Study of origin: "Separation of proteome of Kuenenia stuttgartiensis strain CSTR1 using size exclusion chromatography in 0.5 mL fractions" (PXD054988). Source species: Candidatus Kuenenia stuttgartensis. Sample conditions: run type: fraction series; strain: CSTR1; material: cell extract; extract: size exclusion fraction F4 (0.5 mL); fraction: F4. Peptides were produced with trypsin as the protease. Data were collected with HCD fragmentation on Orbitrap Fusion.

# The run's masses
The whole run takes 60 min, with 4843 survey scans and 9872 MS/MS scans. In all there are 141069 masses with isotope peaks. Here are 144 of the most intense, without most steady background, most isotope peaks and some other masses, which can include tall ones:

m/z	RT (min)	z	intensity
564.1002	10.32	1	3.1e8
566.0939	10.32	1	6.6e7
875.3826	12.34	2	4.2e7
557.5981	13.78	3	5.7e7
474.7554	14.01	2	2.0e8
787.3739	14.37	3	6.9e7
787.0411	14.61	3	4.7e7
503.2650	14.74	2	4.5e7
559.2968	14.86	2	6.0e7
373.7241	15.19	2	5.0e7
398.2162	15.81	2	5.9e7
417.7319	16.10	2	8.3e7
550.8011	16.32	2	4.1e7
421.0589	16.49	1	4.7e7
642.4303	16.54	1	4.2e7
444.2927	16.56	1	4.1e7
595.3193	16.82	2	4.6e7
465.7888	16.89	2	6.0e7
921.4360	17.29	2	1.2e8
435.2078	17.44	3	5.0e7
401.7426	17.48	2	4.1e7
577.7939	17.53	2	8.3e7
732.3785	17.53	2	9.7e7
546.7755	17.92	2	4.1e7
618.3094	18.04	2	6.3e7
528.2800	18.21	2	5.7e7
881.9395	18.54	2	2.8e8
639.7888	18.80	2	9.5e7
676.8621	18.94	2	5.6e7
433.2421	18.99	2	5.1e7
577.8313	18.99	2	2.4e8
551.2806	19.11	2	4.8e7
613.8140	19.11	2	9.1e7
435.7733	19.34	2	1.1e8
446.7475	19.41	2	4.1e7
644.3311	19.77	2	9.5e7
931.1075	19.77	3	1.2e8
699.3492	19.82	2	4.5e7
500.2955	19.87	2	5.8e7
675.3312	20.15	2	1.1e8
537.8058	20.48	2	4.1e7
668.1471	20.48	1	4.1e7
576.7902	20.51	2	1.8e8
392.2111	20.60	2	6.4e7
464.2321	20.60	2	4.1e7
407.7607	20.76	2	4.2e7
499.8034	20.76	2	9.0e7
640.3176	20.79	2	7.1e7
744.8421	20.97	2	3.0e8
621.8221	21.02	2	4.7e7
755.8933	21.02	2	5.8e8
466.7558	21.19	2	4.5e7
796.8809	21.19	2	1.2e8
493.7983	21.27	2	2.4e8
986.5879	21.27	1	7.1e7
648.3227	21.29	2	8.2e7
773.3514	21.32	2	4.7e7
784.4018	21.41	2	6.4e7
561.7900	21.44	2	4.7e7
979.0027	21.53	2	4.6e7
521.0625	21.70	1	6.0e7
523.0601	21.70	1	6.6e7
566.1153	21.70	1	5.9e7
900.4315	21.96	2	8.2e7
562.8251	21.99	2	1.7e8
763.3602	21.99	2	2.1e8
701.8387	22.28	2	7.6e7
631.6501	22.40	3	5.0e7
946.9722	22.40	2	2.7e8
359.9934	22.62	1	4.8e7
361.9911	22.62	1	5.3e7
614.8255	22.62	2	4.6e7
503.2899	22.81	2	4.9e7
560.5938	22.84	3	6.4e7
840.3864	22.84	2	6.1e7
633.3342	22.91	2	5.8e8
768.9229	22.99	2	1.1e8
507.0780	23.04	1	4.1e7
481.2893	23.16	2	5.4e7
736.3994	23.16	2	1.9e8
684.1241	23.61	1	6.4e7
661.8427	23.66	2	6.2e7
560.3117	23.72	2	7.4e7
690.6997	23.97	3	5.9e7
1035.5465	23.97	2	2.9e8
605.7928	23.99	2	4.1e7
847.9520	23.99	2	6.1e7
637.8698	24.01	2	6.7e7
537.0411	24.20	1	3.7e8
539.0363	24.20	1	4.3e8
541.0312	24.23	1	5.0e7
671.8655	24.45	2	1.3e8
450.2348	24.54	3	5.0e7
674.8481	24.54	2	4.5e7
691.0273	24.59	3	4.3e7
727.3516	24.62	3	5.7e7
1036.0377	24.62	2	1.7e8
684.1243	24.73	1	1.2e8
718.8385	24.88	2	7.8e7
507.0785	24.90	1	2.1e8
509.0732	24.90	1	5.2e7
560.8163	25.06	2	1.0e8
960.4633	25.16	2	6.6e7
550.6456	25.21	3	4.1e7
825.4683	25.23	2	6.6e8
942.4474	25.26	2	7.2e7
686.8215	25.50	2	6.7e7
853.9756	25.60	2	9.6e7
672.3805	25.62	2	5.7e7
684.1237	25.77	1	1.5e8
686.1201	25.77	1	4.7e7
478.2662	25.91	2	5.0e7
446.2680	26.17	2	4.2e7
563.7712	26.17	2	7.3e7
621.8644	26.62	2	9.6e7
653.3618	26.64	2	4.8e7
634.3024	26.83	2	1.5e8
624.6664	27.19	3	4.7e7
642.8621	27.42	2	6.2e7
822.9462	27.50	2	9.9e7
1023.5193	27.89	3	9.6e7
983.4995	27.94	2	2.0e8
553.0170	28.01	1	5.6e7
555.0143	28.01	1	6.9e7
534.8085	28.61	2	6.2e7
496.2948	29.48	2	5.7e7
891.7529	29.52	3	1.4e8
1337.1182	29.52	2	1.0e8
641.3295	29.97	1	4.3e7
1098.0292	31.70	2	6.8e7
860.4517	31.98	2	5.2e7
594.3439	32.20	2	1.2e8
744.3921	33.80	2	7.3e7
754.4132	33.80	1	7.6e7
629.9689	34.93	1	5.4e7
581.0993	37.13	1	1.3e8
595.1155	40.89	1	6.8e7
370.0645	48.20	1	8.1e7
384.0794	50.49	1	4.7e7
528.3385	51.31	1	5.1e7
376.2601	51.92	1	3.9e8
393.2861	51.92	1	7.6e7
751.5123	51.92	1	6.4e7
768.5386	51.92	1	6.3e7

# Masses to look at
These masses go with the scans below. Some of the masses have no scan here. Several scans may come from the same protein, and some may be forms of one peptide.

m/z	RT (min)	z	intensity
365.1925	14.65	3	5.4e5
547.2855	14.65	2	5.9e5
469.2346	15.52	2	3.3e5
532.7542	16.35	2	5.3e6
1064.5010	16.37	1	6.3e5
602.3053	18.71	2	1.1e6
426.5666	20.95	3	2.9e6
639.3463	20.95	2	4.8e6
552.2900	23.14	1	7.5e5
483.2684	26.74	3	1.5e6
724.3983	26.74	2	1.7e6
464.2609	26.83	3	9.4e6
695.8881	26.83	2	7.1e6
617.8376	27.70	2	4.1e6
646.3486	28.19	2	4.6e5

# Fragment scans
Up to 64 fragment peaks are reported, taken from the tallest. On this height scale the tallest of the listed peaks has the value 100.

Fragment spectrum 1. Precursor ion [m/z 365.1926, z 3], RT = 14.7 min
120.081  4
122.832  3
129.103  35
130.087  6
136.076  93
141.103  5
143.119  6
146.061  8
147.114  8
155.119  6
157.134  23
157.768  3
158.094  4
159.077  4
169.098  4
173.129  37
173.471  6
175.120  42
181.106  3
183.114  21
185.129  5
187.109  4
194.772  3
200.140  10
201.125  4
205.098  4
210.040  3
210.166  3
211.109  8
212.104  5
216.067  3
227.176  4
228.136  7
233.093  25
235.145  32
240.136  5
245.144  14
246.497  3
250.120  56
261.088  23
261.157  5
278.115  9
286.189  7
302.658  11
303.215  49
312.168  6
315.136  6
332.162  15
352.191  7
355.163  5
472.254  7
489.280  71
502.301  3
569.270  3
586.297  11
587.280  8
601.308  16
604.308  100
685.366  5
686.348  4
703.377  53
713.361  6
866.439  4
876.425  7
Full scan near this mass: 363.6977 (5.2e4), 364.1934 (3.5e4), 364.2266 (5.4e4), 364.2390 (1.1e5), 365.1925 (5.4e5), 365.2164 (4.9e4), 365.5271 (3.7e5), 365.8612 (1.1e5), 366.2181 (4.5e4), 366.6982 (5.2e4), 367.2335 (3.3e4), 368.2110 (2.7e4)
Interpretation: LNYVDGEKR, 0.99
From: Large ribosomal subunit protein uL2 (rplB, Q1Q135, Kuenenia stuttgartiensis)
Identified fragments: [(136.076, "immonium Y"), (158.094, "y1-NH3"), (175.120, "y1"), (200.140, "a2"), (211.109, "b2-NH3"), (228.136, "b2"), (245.144, "y4++"), (250.120, "internal NY-CO"), (278.115, "internal NY"), (286.189, "y2-NH3"), (302.658, "y5++"), (303.215, "y2"), (352.191, "y6++"), (472.254, "b4-H2O"), (489.280, "y4"), (586.297, "y5-H2O"), (587.280, "b5-H2O"), (604.308, "y5"), (685.366, "y6-H2O"), (686.348, "y6-NH3"), (703.377, "y6"), (866.439, "y7")]

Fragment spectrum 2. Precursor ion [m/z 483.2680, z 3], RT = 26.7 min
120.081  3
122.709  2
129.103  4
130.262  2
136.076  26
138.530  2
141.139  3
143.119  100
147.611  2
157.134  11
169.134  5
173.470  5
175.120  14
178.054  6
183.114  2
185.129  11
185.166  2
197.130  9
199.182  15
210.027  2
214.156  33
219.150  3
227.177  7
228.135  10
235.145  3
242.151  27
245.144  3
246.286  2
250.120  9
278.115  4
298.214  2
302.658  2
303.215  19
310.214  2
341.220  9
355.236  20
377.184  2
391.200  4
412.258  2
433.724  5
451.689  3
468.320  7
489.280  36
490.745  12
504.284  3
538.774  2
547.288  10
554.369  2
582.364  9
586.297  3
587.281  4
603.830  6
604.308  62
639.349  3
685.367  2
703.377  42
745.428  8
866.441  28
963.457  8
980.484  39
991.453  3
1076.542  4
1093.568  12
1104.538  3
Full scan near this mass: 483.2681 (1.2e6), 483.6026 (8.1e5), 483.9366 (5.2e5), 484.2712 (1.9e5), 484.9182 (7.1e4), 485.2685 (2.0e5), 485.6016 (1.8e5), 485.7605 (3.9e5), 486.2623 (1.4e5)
Relative to scan 1, the neutral mass is about 354.23 Da heavier. Shared peaks include scan 1's y1, y2, y4, y4++, y5, y5++, y6 and y7. Moved by the same mass: scan 1's b2 to 582.364 (b5 here).
Interpretation: [Carbamidomethyl]-IALLNYVDGEKR, 0.90
From: Large ribosomal subunit protein uL2 (rplB, Q1Q135, Kuenenia stuttgartiensis)
Identified fragments: [(136.076, "immonium Y"), (143.119, "a1"), (157.134, "internal AL-CO"), (175.120, "y1"), (185.129, "internal AL"), (199.182, "internal LL-CO"), (214.156, "a2"), (227.177, "internal LL"), (228.135, "internal LN"), (242.151, "b2"), (245.144, "y4++"), (250.120, "internal NY-CO"), (278.115, "internal NY"), (298.214, "internal ALL"), (302.658, "y5++"), (303.215, "y2"), (341.220, "internal LLN"), (355.236, "b3"), (377.184, "internal NYV"), (391.200, "internal LNY"), (412.258, "internal ALLN"), (433.724, "y7++"), (468.320, "b4"), (489.280, "y4"), (490.745, "y8++"), (504.284, "internal LLNY"), (538.774, "y9-NH3++"), (547.288, "y9++"), (554.369, "a5"), (582.364, "b5"), (586.297, "y5-H2O"), (587.281, "y5-NH3"), (603.830, "y10++"), (604.308, "y5"), (639.349, "y11++"), (685.367, "y6-H2O"), (703.377, "y6"), (745.428, "b6"), (866.441, "y7"), (963.457, "y8-NH3"), (980.484, "y8"), (1076.542, "y9-NH3"), (1093.568, "y9")]

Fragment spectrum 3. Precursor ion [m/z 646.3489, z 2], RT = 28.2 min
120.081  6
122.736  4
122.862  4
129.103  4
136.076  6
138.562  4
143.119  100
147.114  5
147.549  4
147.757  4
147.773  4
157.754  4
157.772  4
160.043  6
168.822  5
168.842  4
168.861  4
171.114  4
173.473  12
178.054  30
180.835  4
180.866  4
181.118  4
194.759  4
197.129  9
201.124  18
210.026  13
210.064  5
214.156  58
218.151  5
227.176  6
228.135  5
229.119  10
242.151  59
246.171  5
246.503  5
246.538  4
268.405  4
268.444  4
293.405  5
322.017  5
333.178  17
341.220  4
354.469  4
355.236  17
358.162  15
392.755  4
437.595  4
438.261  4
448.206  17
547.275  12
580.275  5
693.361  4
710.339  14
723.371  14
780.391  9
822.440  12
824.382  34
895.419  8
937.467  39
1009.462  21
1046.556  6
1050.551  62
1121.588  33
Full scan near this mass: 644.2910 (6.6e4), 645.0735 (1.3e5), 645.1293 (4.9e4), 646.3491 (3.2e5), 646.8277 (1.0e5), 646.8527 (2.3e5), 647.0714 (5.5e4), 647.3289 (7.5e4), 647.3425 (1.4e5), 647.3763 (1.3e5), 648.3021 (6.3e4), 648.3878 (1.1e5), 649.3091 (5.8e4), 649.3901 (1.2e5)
Against scan 2, this peptide measures about 156.10 Da lighter. The peaks in common include scan 2's b2 and b3. Moved by the same mass: scan 2's y2 to 147.114 (y1 here), y4 to 333.178 (y3 here), y5 to 448.206 (y4 here), y6 to 547.275 (y5 here), y7 to 710.339 (y6 here).
Interpretation: [Carbamidomethyl]-IALLNYVDGEK, 0.85
From: Large ribosomal subunit protein uL2 (rplB, Q1Q135, Kuenenia stuttgartiensis)
Identified fragments: [(129.103, "y1-H2O"), (136.076, "immonium Y"), (143.119, "a1"), (147.114, "y1"), (171.114, "b1"), (214.156, "a2"), (227.176, "internal LL"), (228.135, "internal LN"), (242.151, "b2"), (333.178, "y3"), (341.220, "internal LLN"), (355.236, "b3"), (448.206, "y4"), (547.275, "y5"), (710.339, "y6"), (824.382, "y7"), (937.467, "y8"), (1050.551, "y9"), (1121.588, "y10")]

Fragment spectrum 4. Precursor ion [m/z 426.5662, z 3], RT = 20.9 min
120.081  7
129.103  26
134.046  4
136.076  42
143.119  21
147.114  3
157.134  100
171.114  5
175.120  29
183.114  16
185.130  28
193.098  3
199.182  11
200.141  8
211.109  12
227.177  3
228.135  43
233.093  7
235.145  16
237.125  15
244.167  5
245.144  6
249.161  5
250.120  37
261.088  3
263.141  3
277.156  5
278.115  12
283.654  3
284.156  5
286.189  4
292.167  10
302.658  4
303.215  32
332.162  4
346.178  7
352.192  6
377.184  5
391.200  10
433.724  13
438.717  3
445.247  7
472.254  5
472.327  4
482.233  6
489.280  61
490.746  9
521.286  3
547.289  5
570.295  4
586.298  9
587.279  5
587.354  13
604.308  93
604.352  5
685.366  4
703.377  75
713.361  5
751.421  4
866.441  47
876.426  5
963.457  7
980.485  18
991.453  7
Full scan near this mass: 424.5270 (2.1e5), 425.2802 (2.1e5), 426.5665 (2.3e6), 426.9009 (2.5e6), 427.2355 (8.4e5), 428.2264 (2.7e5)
Relative to scan 2, this peptide measures about 170.11 Da lighter. Recurring here: scan 2's y5, y5++, y6, y7, y7++, y8, y8++ and y9++. Shifted by that mass: that scan's b3 to 185.130 (b2 here).
Interpretation: ALLNYVDGEKR, 0.99
From: Large ribosomal subunit protein uL2 (rplB, Q1Q135, Kuenenia stuttgartiensis)
Identified fragments: [(136.076, "immonium Y"), (157.134, "a2"), (175.120, "y1"), (185.130, "b2"), (199.182, "internal LL-CO"), (200.141, "internal LN-CO"), (227.177, "internal LL"), (228.135, "internal LN"), (235.145, "internal YV-CO"), (245.144, "y4++"), (250.120, "internal NY-CO"), (263.141, "internal YV"), (278.115, "internal NY"), (286.189, "y2-NH3"), (302.658, "y5++"), (303.215, "y2"), (352.192, "y6++"), (377.184, "internal NYV"), (391.200, "internal LNY"), (433.724, "y7++"), (472.254, "y4-NH3"), (482.233, "y8-NH3++"), (489.280, "y4"), (490.746, "y8++"), (547.289, "y9++"), (586.298, "y5-H2O"), (587.279, "y5-NH3"), (604.308, "y5"), (685.366, "y6-H2O"), (703.377, "y6"), (866.441, "y7"), (963.457, "y8-NH3"), (980.485, "y8")]

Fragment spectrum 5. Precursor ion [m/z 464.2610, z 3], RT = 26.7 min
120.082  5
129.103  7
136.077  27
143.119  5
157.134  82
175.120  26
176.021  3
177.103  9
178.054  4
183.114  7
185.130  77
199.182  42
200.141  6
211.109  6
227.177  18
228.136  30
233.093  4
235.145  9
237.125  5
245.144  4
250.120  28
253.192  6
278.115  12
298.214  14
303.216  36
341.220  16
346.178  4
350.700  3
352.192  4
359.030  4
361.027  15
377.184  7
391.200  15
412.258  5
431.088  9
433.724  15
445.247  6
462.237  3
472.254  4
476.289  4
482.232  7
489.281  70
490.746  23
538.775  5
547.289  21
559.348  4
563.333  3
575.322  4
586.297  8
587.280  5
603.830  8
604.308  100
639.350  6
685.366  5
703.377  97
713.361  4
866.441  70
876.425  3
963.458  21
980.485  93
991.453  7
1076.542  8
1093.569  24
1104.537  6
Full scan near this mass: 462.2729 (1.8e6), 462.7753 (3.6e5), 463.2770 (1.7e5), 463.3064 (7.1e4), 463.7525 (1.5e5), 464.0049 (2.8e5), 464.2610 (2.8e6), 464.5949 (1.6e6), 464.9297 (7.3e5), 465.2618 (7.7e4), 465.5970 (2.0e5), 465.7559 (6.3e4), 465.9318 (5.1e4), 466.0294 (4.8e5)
Relative to scan 2, this peptide measures about 57.02 Da lighter. Shared peaks include scan 2's y7, y7++, y8, y8++, y9, y9++, y10++ and y11++. Moved by the same mass: that scan's b2 to 185.130, b3 to 298.214.
Interpretation: IALLNYVDGEKR, 0.99
From: Large ribosomal subunit protein uL2 (rplB, Q1Q135, Kuenenia stuttgartiensis)
Identified fragments: [(136.077, "immonium Y"), (157.134, "a2"), (175.120, "y1"), (185.130, "b2"), (199.182, "internal LL-CO"), (200.141, "internal LN-CO"), (227.177, "internal LL"), (228.136, "internal LN"), (245.144, "y4++"), (250.120, "internal NY-CO"), (278.115, "internal NY"), (298.214, "b3"), (303.216, "y2"), (341.220, "internal LLN"), (352.192, "y6++"), (377.184, "internal NYV"), (391.200, "internal LNY"), (412.258, "internal ALLN"), (433.724, "y7++"), (472.254, "y4-NH3"), (482.232, "y8-NH3++"), (489.281, "y4"), (490.746, "y8++"), (538.775, "y9-NH3++"), (547.289, "y9++"), (586.297, "y5-H2O"), (587.280, "y5-NH3"), (603.830, "y10++"), (604.308, "y5"), (639.350, "y11++"), (685.366, "y6-H2O"), (703.377, "y6"), (866.441, "y7"), (963.458, "y8-NH3"), (980.485, "y8"), (1076.542, "y9-NH3"), (1093.569, "y9")]

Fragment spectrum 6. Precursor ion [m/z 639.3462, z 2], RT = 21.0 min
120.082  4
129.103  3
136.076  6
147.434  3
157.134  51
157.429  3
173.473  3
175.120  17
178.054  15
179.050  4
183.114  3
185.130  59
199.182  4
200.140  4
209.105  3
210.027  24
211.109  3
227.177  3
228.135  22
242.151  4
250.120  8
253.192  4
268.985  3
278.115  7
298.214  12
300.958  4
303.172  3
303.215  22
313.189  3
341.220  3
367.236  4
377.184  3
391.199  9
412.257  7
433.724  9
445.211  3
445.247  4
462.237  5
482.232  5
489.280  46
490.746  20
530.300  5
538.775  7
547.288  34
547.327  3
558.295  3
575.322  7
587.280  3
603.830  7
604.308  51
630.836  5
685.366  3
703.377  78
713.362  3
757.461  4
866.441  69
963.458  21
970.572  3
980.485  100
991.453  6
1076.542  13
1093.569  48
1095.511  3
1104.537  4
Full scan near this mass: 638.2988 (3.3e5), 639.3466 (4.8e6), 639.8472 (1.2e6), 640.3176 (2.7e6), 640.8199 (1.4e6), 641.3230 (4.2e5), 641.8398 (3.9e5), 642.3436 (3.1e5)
Same neutral mass as scan 4, at another charge and at about the same time. Recurring here: that scan's y4, y5, y6, y7, y7++, y8, y8++ and y9++.
Interpretation: ALLNYVDGEKR, 0.99
From: Large ribosomal subunit protein uL2 (rplB, Q1Q135, Kuenenia stuttgartiensis)
Identified fragments: [(136.076, "immonium Y"), (157.134, "a2"), (175.120, "y1"), (185.130, "b2"), (199.182, "internal LL-CO"), (200.140, "internal LN-CO"), (227.177, "internal LL"), (228.135, "internal LN"), (250.120, "internal NY-CO"), (278.115, "internal NY"), (298.214, "b3"), (303.215, "y2"), (341.220, "internal LLN"), (377.184, "internal NYV"), (391.199, "internal LNY"), (412.257, "b4"), (433.724, "y7++"), (482.232, "y8-NH3++"), (489.280, "y4"), (490.746, "y8++"), (538.775, "y9-NH3++"), (547.288, "y9++"), (547.327, "a5"), (558.295, "b5-NH3"), (575.322, "b5"), (587.280, "y5-NH3"), (603.830, "y10++"), (604.308, "y5"), (630.836, "p-NH3++"), (685.366, "y6-H2O"), (703.377, "y6"), (866.441, "y7"), (963.458, "y8-NH3"), (980.485, "y8"), (1076.542, "y9-NH3"), (1093.569, "y9")]

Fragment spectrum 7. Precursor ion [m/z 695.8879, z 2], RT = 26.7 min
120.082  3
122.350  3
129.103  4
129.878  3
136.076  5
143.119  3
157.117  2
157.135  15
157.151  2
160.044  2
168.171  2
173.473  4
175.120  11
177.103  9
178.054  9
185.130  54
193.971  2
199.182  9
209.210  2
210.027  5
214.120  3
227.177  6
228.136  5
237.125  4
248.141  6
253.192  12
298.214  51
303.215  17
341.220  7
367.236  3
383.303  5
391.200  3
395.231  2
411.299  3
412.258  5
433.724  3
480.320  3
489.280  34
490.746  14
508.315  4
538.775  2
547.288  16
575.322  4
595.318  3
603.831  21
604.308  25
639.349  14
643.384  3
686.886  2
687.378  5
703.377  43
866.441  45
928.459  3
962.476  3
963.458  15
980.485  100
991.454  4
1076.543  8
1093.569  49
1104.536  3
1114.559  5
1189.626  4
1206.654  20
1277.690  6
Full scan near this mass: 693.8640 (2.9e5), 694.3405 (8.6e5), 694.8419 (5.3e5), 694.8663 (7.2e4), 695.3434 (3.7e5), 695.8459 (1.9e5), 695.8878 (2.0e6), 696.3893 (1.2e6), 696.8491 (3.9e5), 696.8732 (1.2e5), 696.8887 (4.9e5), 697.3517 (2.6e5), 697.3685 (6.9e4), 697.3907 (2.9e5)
The same neutral mass as scan 5, at another charge and at about the same time. The peaks in common include scan 5's y7, y7++, y8, y8++, y9, y9++, y10++ and y11++.
Interpretation: IALLNYVDGEKR, 0.99
From: Large ribosomal subunit protein uL2 (rplB, Q1Q135, Kuenenia stuttgartiensis)
Identified fragments: [(136.076, "immonium Y"), (157.135, "a2"), (175.120, "y1"), (185.130, "b2"), (199.182, "internal LL-CO"), (227.177, "internal LL"), (228.136, "internal LN"), (298.214, "b3"), (303.215, "y2"), (341.220, "internal LLN"), (383.303, "a4"), (391.200, "internal LNY"), (411.299, "b4"), (412.258, "internal ALLN"), (433.724, "y7++"), (489.280, "y4"), (490.746, "y8++"), (508.315, "b5-NH3"), (538.775, "y9-NH3++"), (547.288, "y9++"), (595.318, "y10-NH3++"), (603.831, "y10++"), (604.308, "y5"), (639.349, "y11++"), (686.886, "p-H2O++"), (687.378, "p-NH3++"), (703.377, "y6"), (866.441, "y7"), (962.476, "y8-H2O"), (963.458, "y8-NH3"), (980.485, "y8"), (1076.543, "y9-NH3"), (1093.569, "y9"), (1189.626, "y10-NH3"), (1206.654, "y10"), (1277.690, "y11")]

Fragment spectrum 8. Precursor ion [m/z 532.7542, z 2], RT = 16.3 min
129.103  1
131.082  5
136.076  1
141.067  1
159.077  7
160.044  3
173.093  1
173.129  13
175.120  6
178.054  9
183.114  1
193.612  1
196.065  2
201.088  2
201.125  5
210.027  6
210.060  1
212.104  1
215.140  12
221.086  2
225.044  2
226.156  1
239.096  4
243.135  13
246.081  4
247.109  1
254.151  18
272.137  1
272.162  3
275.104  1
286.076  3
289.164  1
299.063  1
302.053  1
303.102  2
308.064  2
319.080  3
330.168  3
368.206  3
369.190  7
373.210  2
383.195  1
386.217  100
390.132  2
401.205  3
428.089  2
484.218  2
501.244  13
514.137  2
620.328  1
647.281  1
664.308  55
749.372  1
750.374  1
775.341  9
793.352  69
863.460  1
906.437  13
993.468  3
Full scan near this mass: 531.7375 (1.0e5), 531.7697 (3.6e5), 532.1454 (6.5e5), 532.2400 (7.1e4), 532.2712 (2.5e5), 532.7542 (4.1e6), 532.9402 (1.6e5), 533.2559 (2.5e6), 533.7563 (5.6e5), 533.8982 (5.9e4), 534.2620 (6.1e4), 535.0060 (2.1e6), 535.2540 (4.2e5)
Interpretation: ASIEYDPNR, 0.99
From: Large ribosomal subunit protein uL2 (rplB, Q1Q135, Kuenenia stuttgartiensis)
Identified fragments: [(131.082, "a2"), (136.076, "immonium Y"), (141.067, "b2-H2O"), (159.077, "b2"), (173.129, "internal SI-CO"), (175.120, "y1"), (183.114, "internal SI-H2O"), (201.125, "internal SI"), (212.104, "internal PN"), (215.140, "internal IE-CO"), (243.135, "internal IE"), (254.151, "b3-H2O"), (272.137, "y2-NH3"), (272.162, "b3"), (289.164, "y2"), (330.168, "internal SIE"), (368.206, "y3-H2O"), (369.190, "y3-NH3"), (373.210, "a4"), (383.195, "b4-H2O"), (386.217, "y3"), (401.205, "b4"), (484.218, "y4-NH3"), (501.244, "y4"), (647.281, "y5-NH3"), (664.308, "y5"), (775.341, "y6-H2O"), (793.352, "y6"), (906.437, "y7"), (993.468, "y8")]

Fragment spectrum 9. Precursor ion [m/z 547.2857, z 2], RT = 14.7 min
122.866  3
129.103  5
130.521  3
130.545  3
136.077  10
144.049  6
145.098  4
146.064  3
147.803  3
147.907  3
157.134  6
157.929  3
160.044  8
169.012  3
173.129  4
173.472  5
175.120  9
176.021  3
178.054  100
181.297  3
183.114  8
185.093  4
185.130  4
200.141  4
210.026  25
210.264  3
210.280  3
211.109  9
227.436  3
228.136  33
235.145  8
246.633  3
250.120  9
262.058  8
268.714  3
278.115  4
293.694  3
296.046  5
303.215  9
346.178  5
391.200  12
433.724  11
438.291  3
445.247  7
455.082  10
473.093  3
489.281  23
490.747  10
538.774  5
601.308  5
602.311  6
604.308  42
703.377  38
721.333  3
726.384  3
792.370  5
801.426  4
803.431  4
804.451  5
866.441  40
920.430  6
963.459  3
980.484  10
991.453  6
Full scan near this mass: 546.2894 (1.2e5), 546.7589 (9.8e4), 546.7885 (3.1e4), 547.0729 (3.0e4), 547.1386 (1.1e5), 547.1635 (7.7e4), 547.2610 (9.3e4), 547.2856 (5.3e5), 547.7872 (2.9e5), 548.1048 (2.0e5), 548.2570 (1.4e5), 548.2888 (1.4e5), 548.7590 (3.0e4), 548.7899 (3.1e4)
Same neutral mass as scan 1, in a different charge state and at about the same time. Shared peaks include that scan's b2, y1, y2, y4, y5, y6 and y7.
Interpretation: LNYVDGEKR, 0.99
From: Large ribosomal subunit protein uL2 (rplB, Q1Q135, Kuenenia stuttgartiensis)
Identified fragments: [(136.077, "immonium Y"), (175.120, "y1"), (200.141, "a2"), (211.109, "b2-NH3"), (228.136, "b2"), (250.120, "internal NY-CO"), (278.115, "internal NY"), (303.215, "y2"), (391.200, "b3"), (433.724, "y7++"), (489.281, "y4"), (490.747, "y8++"), (538.774, "p-NH3++"), (604.308, "y5"), (703.377, "y6"), (866.441, "y7"), (963.459, "y8-NH3"), (980.484, "y8")]

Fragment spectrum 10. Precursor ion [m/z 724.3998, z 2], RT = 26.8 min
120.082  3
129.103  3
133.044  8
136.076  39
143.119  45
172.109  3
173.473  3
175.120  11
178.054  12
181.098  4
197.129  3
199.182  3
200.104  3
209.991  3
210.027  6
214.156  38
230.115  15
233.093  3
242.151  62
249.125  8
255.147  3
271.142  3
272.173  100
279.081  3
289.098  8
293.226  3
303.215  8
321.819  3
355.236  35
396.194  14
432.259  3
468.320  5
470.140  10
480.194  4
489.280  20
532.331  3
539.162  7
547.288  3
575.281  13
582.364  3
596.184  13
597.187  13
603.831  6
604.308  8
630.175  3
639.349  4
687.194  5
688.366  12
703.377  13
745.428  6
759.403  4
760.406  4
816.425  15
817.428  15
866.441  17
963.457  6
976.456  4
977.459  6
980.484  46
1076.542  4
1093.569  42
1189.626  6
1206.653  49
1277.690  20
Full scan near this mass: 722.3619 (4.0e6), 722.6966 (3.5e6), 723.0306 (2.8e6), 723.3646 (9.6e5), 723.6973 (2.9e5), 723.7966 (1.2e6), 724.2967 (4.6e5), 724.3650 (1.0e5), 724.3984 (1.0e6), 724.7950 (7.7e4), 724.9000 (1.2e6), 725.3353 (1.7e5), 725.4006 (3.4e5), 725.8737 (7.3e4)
The same neutral mass as scan 2, in a different charge state and at about the same time. Recurring here: scan 2's y5, y6, y7, y8, y9, y9++, y10++ and y11++.
Interpretation: [Carbamidomethyl]-IALLNYVDGEKR, 0.85
From: Large ribosomal subunit protein uL2 (rplB, Q1Q135, Kuenenia stuttgartiensis)
Identified fragments: [(136.076, "immonium Y"), (143.119, "a1"), (175.120, "y1"), (214.156, "a2"), (242.151, "b2"), (303.215, "y2"), (355.236, "b3"), (432.259, "y3"), (468.320, "b4"), (489.280, "y4"), (547.288, "y9++"), (582.364, "b5"), (603.831, "y10++"), (604.308, "y5"), (639.349, "y11++"), (703.377, "y6"), (745.428, "b6"), (866.441, "y7"), (963.457, "y8-NH3"), (980.484, "y8"), (1076.542, "y9-NH3"), (1093.569, "y9"), (1189.626, "y10-NH3"), (1206.653, "y10"), (1277.690, "y11")]

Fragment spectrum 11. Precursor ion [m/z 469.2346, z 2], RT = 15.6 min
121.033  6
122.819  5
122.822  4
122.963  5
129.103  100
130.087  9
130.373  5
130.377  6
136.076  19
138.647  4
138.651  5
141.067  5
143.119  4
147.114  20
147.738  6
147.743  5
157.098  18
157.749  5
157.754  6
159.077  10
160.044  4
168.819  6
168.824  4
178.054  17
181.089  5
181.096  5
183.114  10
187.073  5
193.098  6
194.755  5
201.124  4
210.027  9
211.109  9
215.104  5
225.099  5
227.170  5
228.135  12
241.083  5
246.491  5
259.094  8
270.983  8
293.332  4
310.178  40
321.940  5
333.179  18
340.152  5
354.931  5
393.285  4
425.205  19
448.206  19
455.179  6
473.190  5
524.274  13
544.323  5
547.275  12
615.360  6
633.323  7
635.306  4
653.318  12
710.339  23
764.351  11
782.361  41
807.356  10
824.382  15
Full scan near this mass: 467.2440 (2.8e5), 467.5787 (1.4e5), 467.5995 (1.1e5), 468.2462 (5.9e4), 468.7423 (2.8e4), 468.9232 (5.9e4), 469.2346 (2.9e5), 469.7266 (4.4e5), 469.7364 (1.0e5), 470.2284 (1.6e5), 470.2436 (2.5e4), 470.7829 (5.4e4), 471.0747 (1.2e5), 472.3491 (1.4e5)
Relative to scan 1, this peptide measures about 156.10 Da lighter. The peaks in common include scan 1's b2. Moved by the same mass: scan 1's y2 to 147.114 (y1 here), y4 to 333.179 (y3 here), y5 to 448.206 (y4 here), y6 to 547.275 (y5 here), y7 to 710.339 (y6 here).
Interpretation: LNYVDGEK, 0.99
From: Large ribosomal subunit protein uL2 (rplB, Q1Q135, Kuenenia stuttgartiensis)
Identified fragments: [(129.103, "y1-H2O"), (130.087, "y1-NH3"), (136.076, "immonium Y"), (147.114, "y1"), (211.109, "b2-NH3"), (228.135, "b2"), (333.179, "y3"), (448.206, "y4"), (547.275, "y5"), (710.339, "y6"), (807.356, "y7-NH3"), (824.382, "y7")]

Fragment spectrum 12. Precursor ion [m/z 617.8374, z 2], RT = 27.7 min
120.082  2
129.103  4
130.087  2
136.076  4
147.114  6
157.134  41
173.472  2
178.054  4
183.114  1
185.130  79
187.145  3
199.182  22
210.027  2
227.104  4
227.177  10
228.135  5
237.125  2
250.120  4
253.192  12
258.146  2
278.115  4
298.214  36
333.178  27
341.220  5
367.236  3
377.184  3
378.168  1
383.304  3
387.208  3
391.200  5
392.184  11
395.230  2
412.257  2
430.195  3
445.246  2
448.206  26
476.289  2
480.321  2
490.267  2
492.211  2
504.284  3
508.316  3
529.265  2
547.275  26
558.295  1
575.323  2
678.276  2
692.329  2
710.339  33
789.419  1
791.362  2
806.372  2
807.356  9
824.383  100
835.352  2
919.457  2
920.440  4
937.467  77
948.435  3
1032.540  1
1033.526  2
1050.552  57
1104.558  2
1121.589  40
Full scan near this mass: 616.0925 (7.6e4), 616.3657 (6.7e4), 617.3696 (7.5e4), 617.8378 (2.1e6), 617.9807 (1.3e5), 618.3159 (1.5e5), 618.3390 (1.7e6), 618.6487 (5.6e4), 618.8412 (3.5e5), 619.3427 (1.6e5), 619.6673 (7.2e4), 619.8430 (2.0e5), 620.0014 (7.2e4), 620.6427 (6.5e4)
Against scan 3, this peptide measures about 57.02 Da lighter. Shared peaks include scan 3's y3, y4, y5, y6, y7, y8, y9 and y10. Moved by the same mass: that scan's b2 to 185.130, b3 to 298.214.
Interpretation: IALLNYVDGEK, 0.99
From: Large ribosomal subunit protein uL2 (rplB, Q1Q135, Kuenenia stuttgartiensis)
Identified fragments: [(129.103, "y1-H2O"), (130.087, "y1-NH3"), (136.076, "immonium Y"), (147.114, "y1"), (157.134, "a2"), (185.130, "b2"), (199.182, "internal LL-CO"), (227.177, "internal LL"), (228.135, "internal LN"), (250.120, "internal NY-CO"), (258.146, "y2-H2O"), (278.115, "internal NY"), (298.214, "b3"), (333.178, "y3"), (341.220, "internal LLN"), (377.184, "internal NYV"), (378.168, "internal YVD"), (391.200, "internal LNY"), (412.257, "internal ALLN"), (430.195, "y4-H2O"), (448.206, "y4"), (490.267, "internal LNYV"), (492.211, "internal NYVD"), (504.284, "internal LLNY"), (508.316, "b5-NH3"), (529.265, "y5-H2O"), (547.275, "y5"), (692.329, "y6-H2O"), (710.339, "y6"), (806.372, "y7-H2O"), (807.356, "y7-NH3"), (824.383, "y7"), (919.457, "y8-H2O"), (920.440, "y8-NH3"), (937.467, "y8"), (1032.540, "y9-H2O"), (1033.526, "y9-NH3"), (1050.552, "y9"), (1104.558, "y10-NH3"), (1121.589, "y10")]

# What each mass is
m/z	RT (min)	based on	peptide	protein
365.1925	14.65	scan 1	LNYVDGEKR	rplB
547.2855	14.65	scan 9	LNYVDGEKR	rplB
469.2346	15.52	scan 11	LNYVDGEK	rplB
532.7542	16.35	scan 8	ASIEYDPNR	rplB
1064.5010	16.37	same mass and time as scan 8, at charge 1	ASIEYDPNR	rplB
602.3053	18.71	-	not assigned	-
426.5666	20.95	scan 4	ALLNYVDGEKR	rplB
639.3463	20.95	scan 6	ALLNYVDGEKR	rplB
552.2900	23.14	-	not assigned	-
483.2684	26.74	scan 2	[Carbamidomethyl]-IALLNYVDGEKR	rplB
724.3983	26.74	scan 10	[Carbamidomethyl]-IALLNYVDGEKR	rplB
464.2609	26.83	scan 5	IALLNYVDGEKR	rplB
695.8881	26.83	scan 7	IALLNYVDGEKR	rplB
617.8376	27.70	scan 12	IALLNYVDGEK	rplB
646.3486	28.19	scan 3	[Carbamidomethyl]-IALLNYVDGEK	rplB

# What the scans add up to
- Scans 1, 2, 3, 4, 5, 6, 7, 8, 9, 10, 11 and 12: 6 peptides of Large ribosomal subunit protein uL2 (rplB, Q1Q135, Kuenenia stuttgartiensis). These scans cover residues 79-87 and 91-102 of its 281 residues.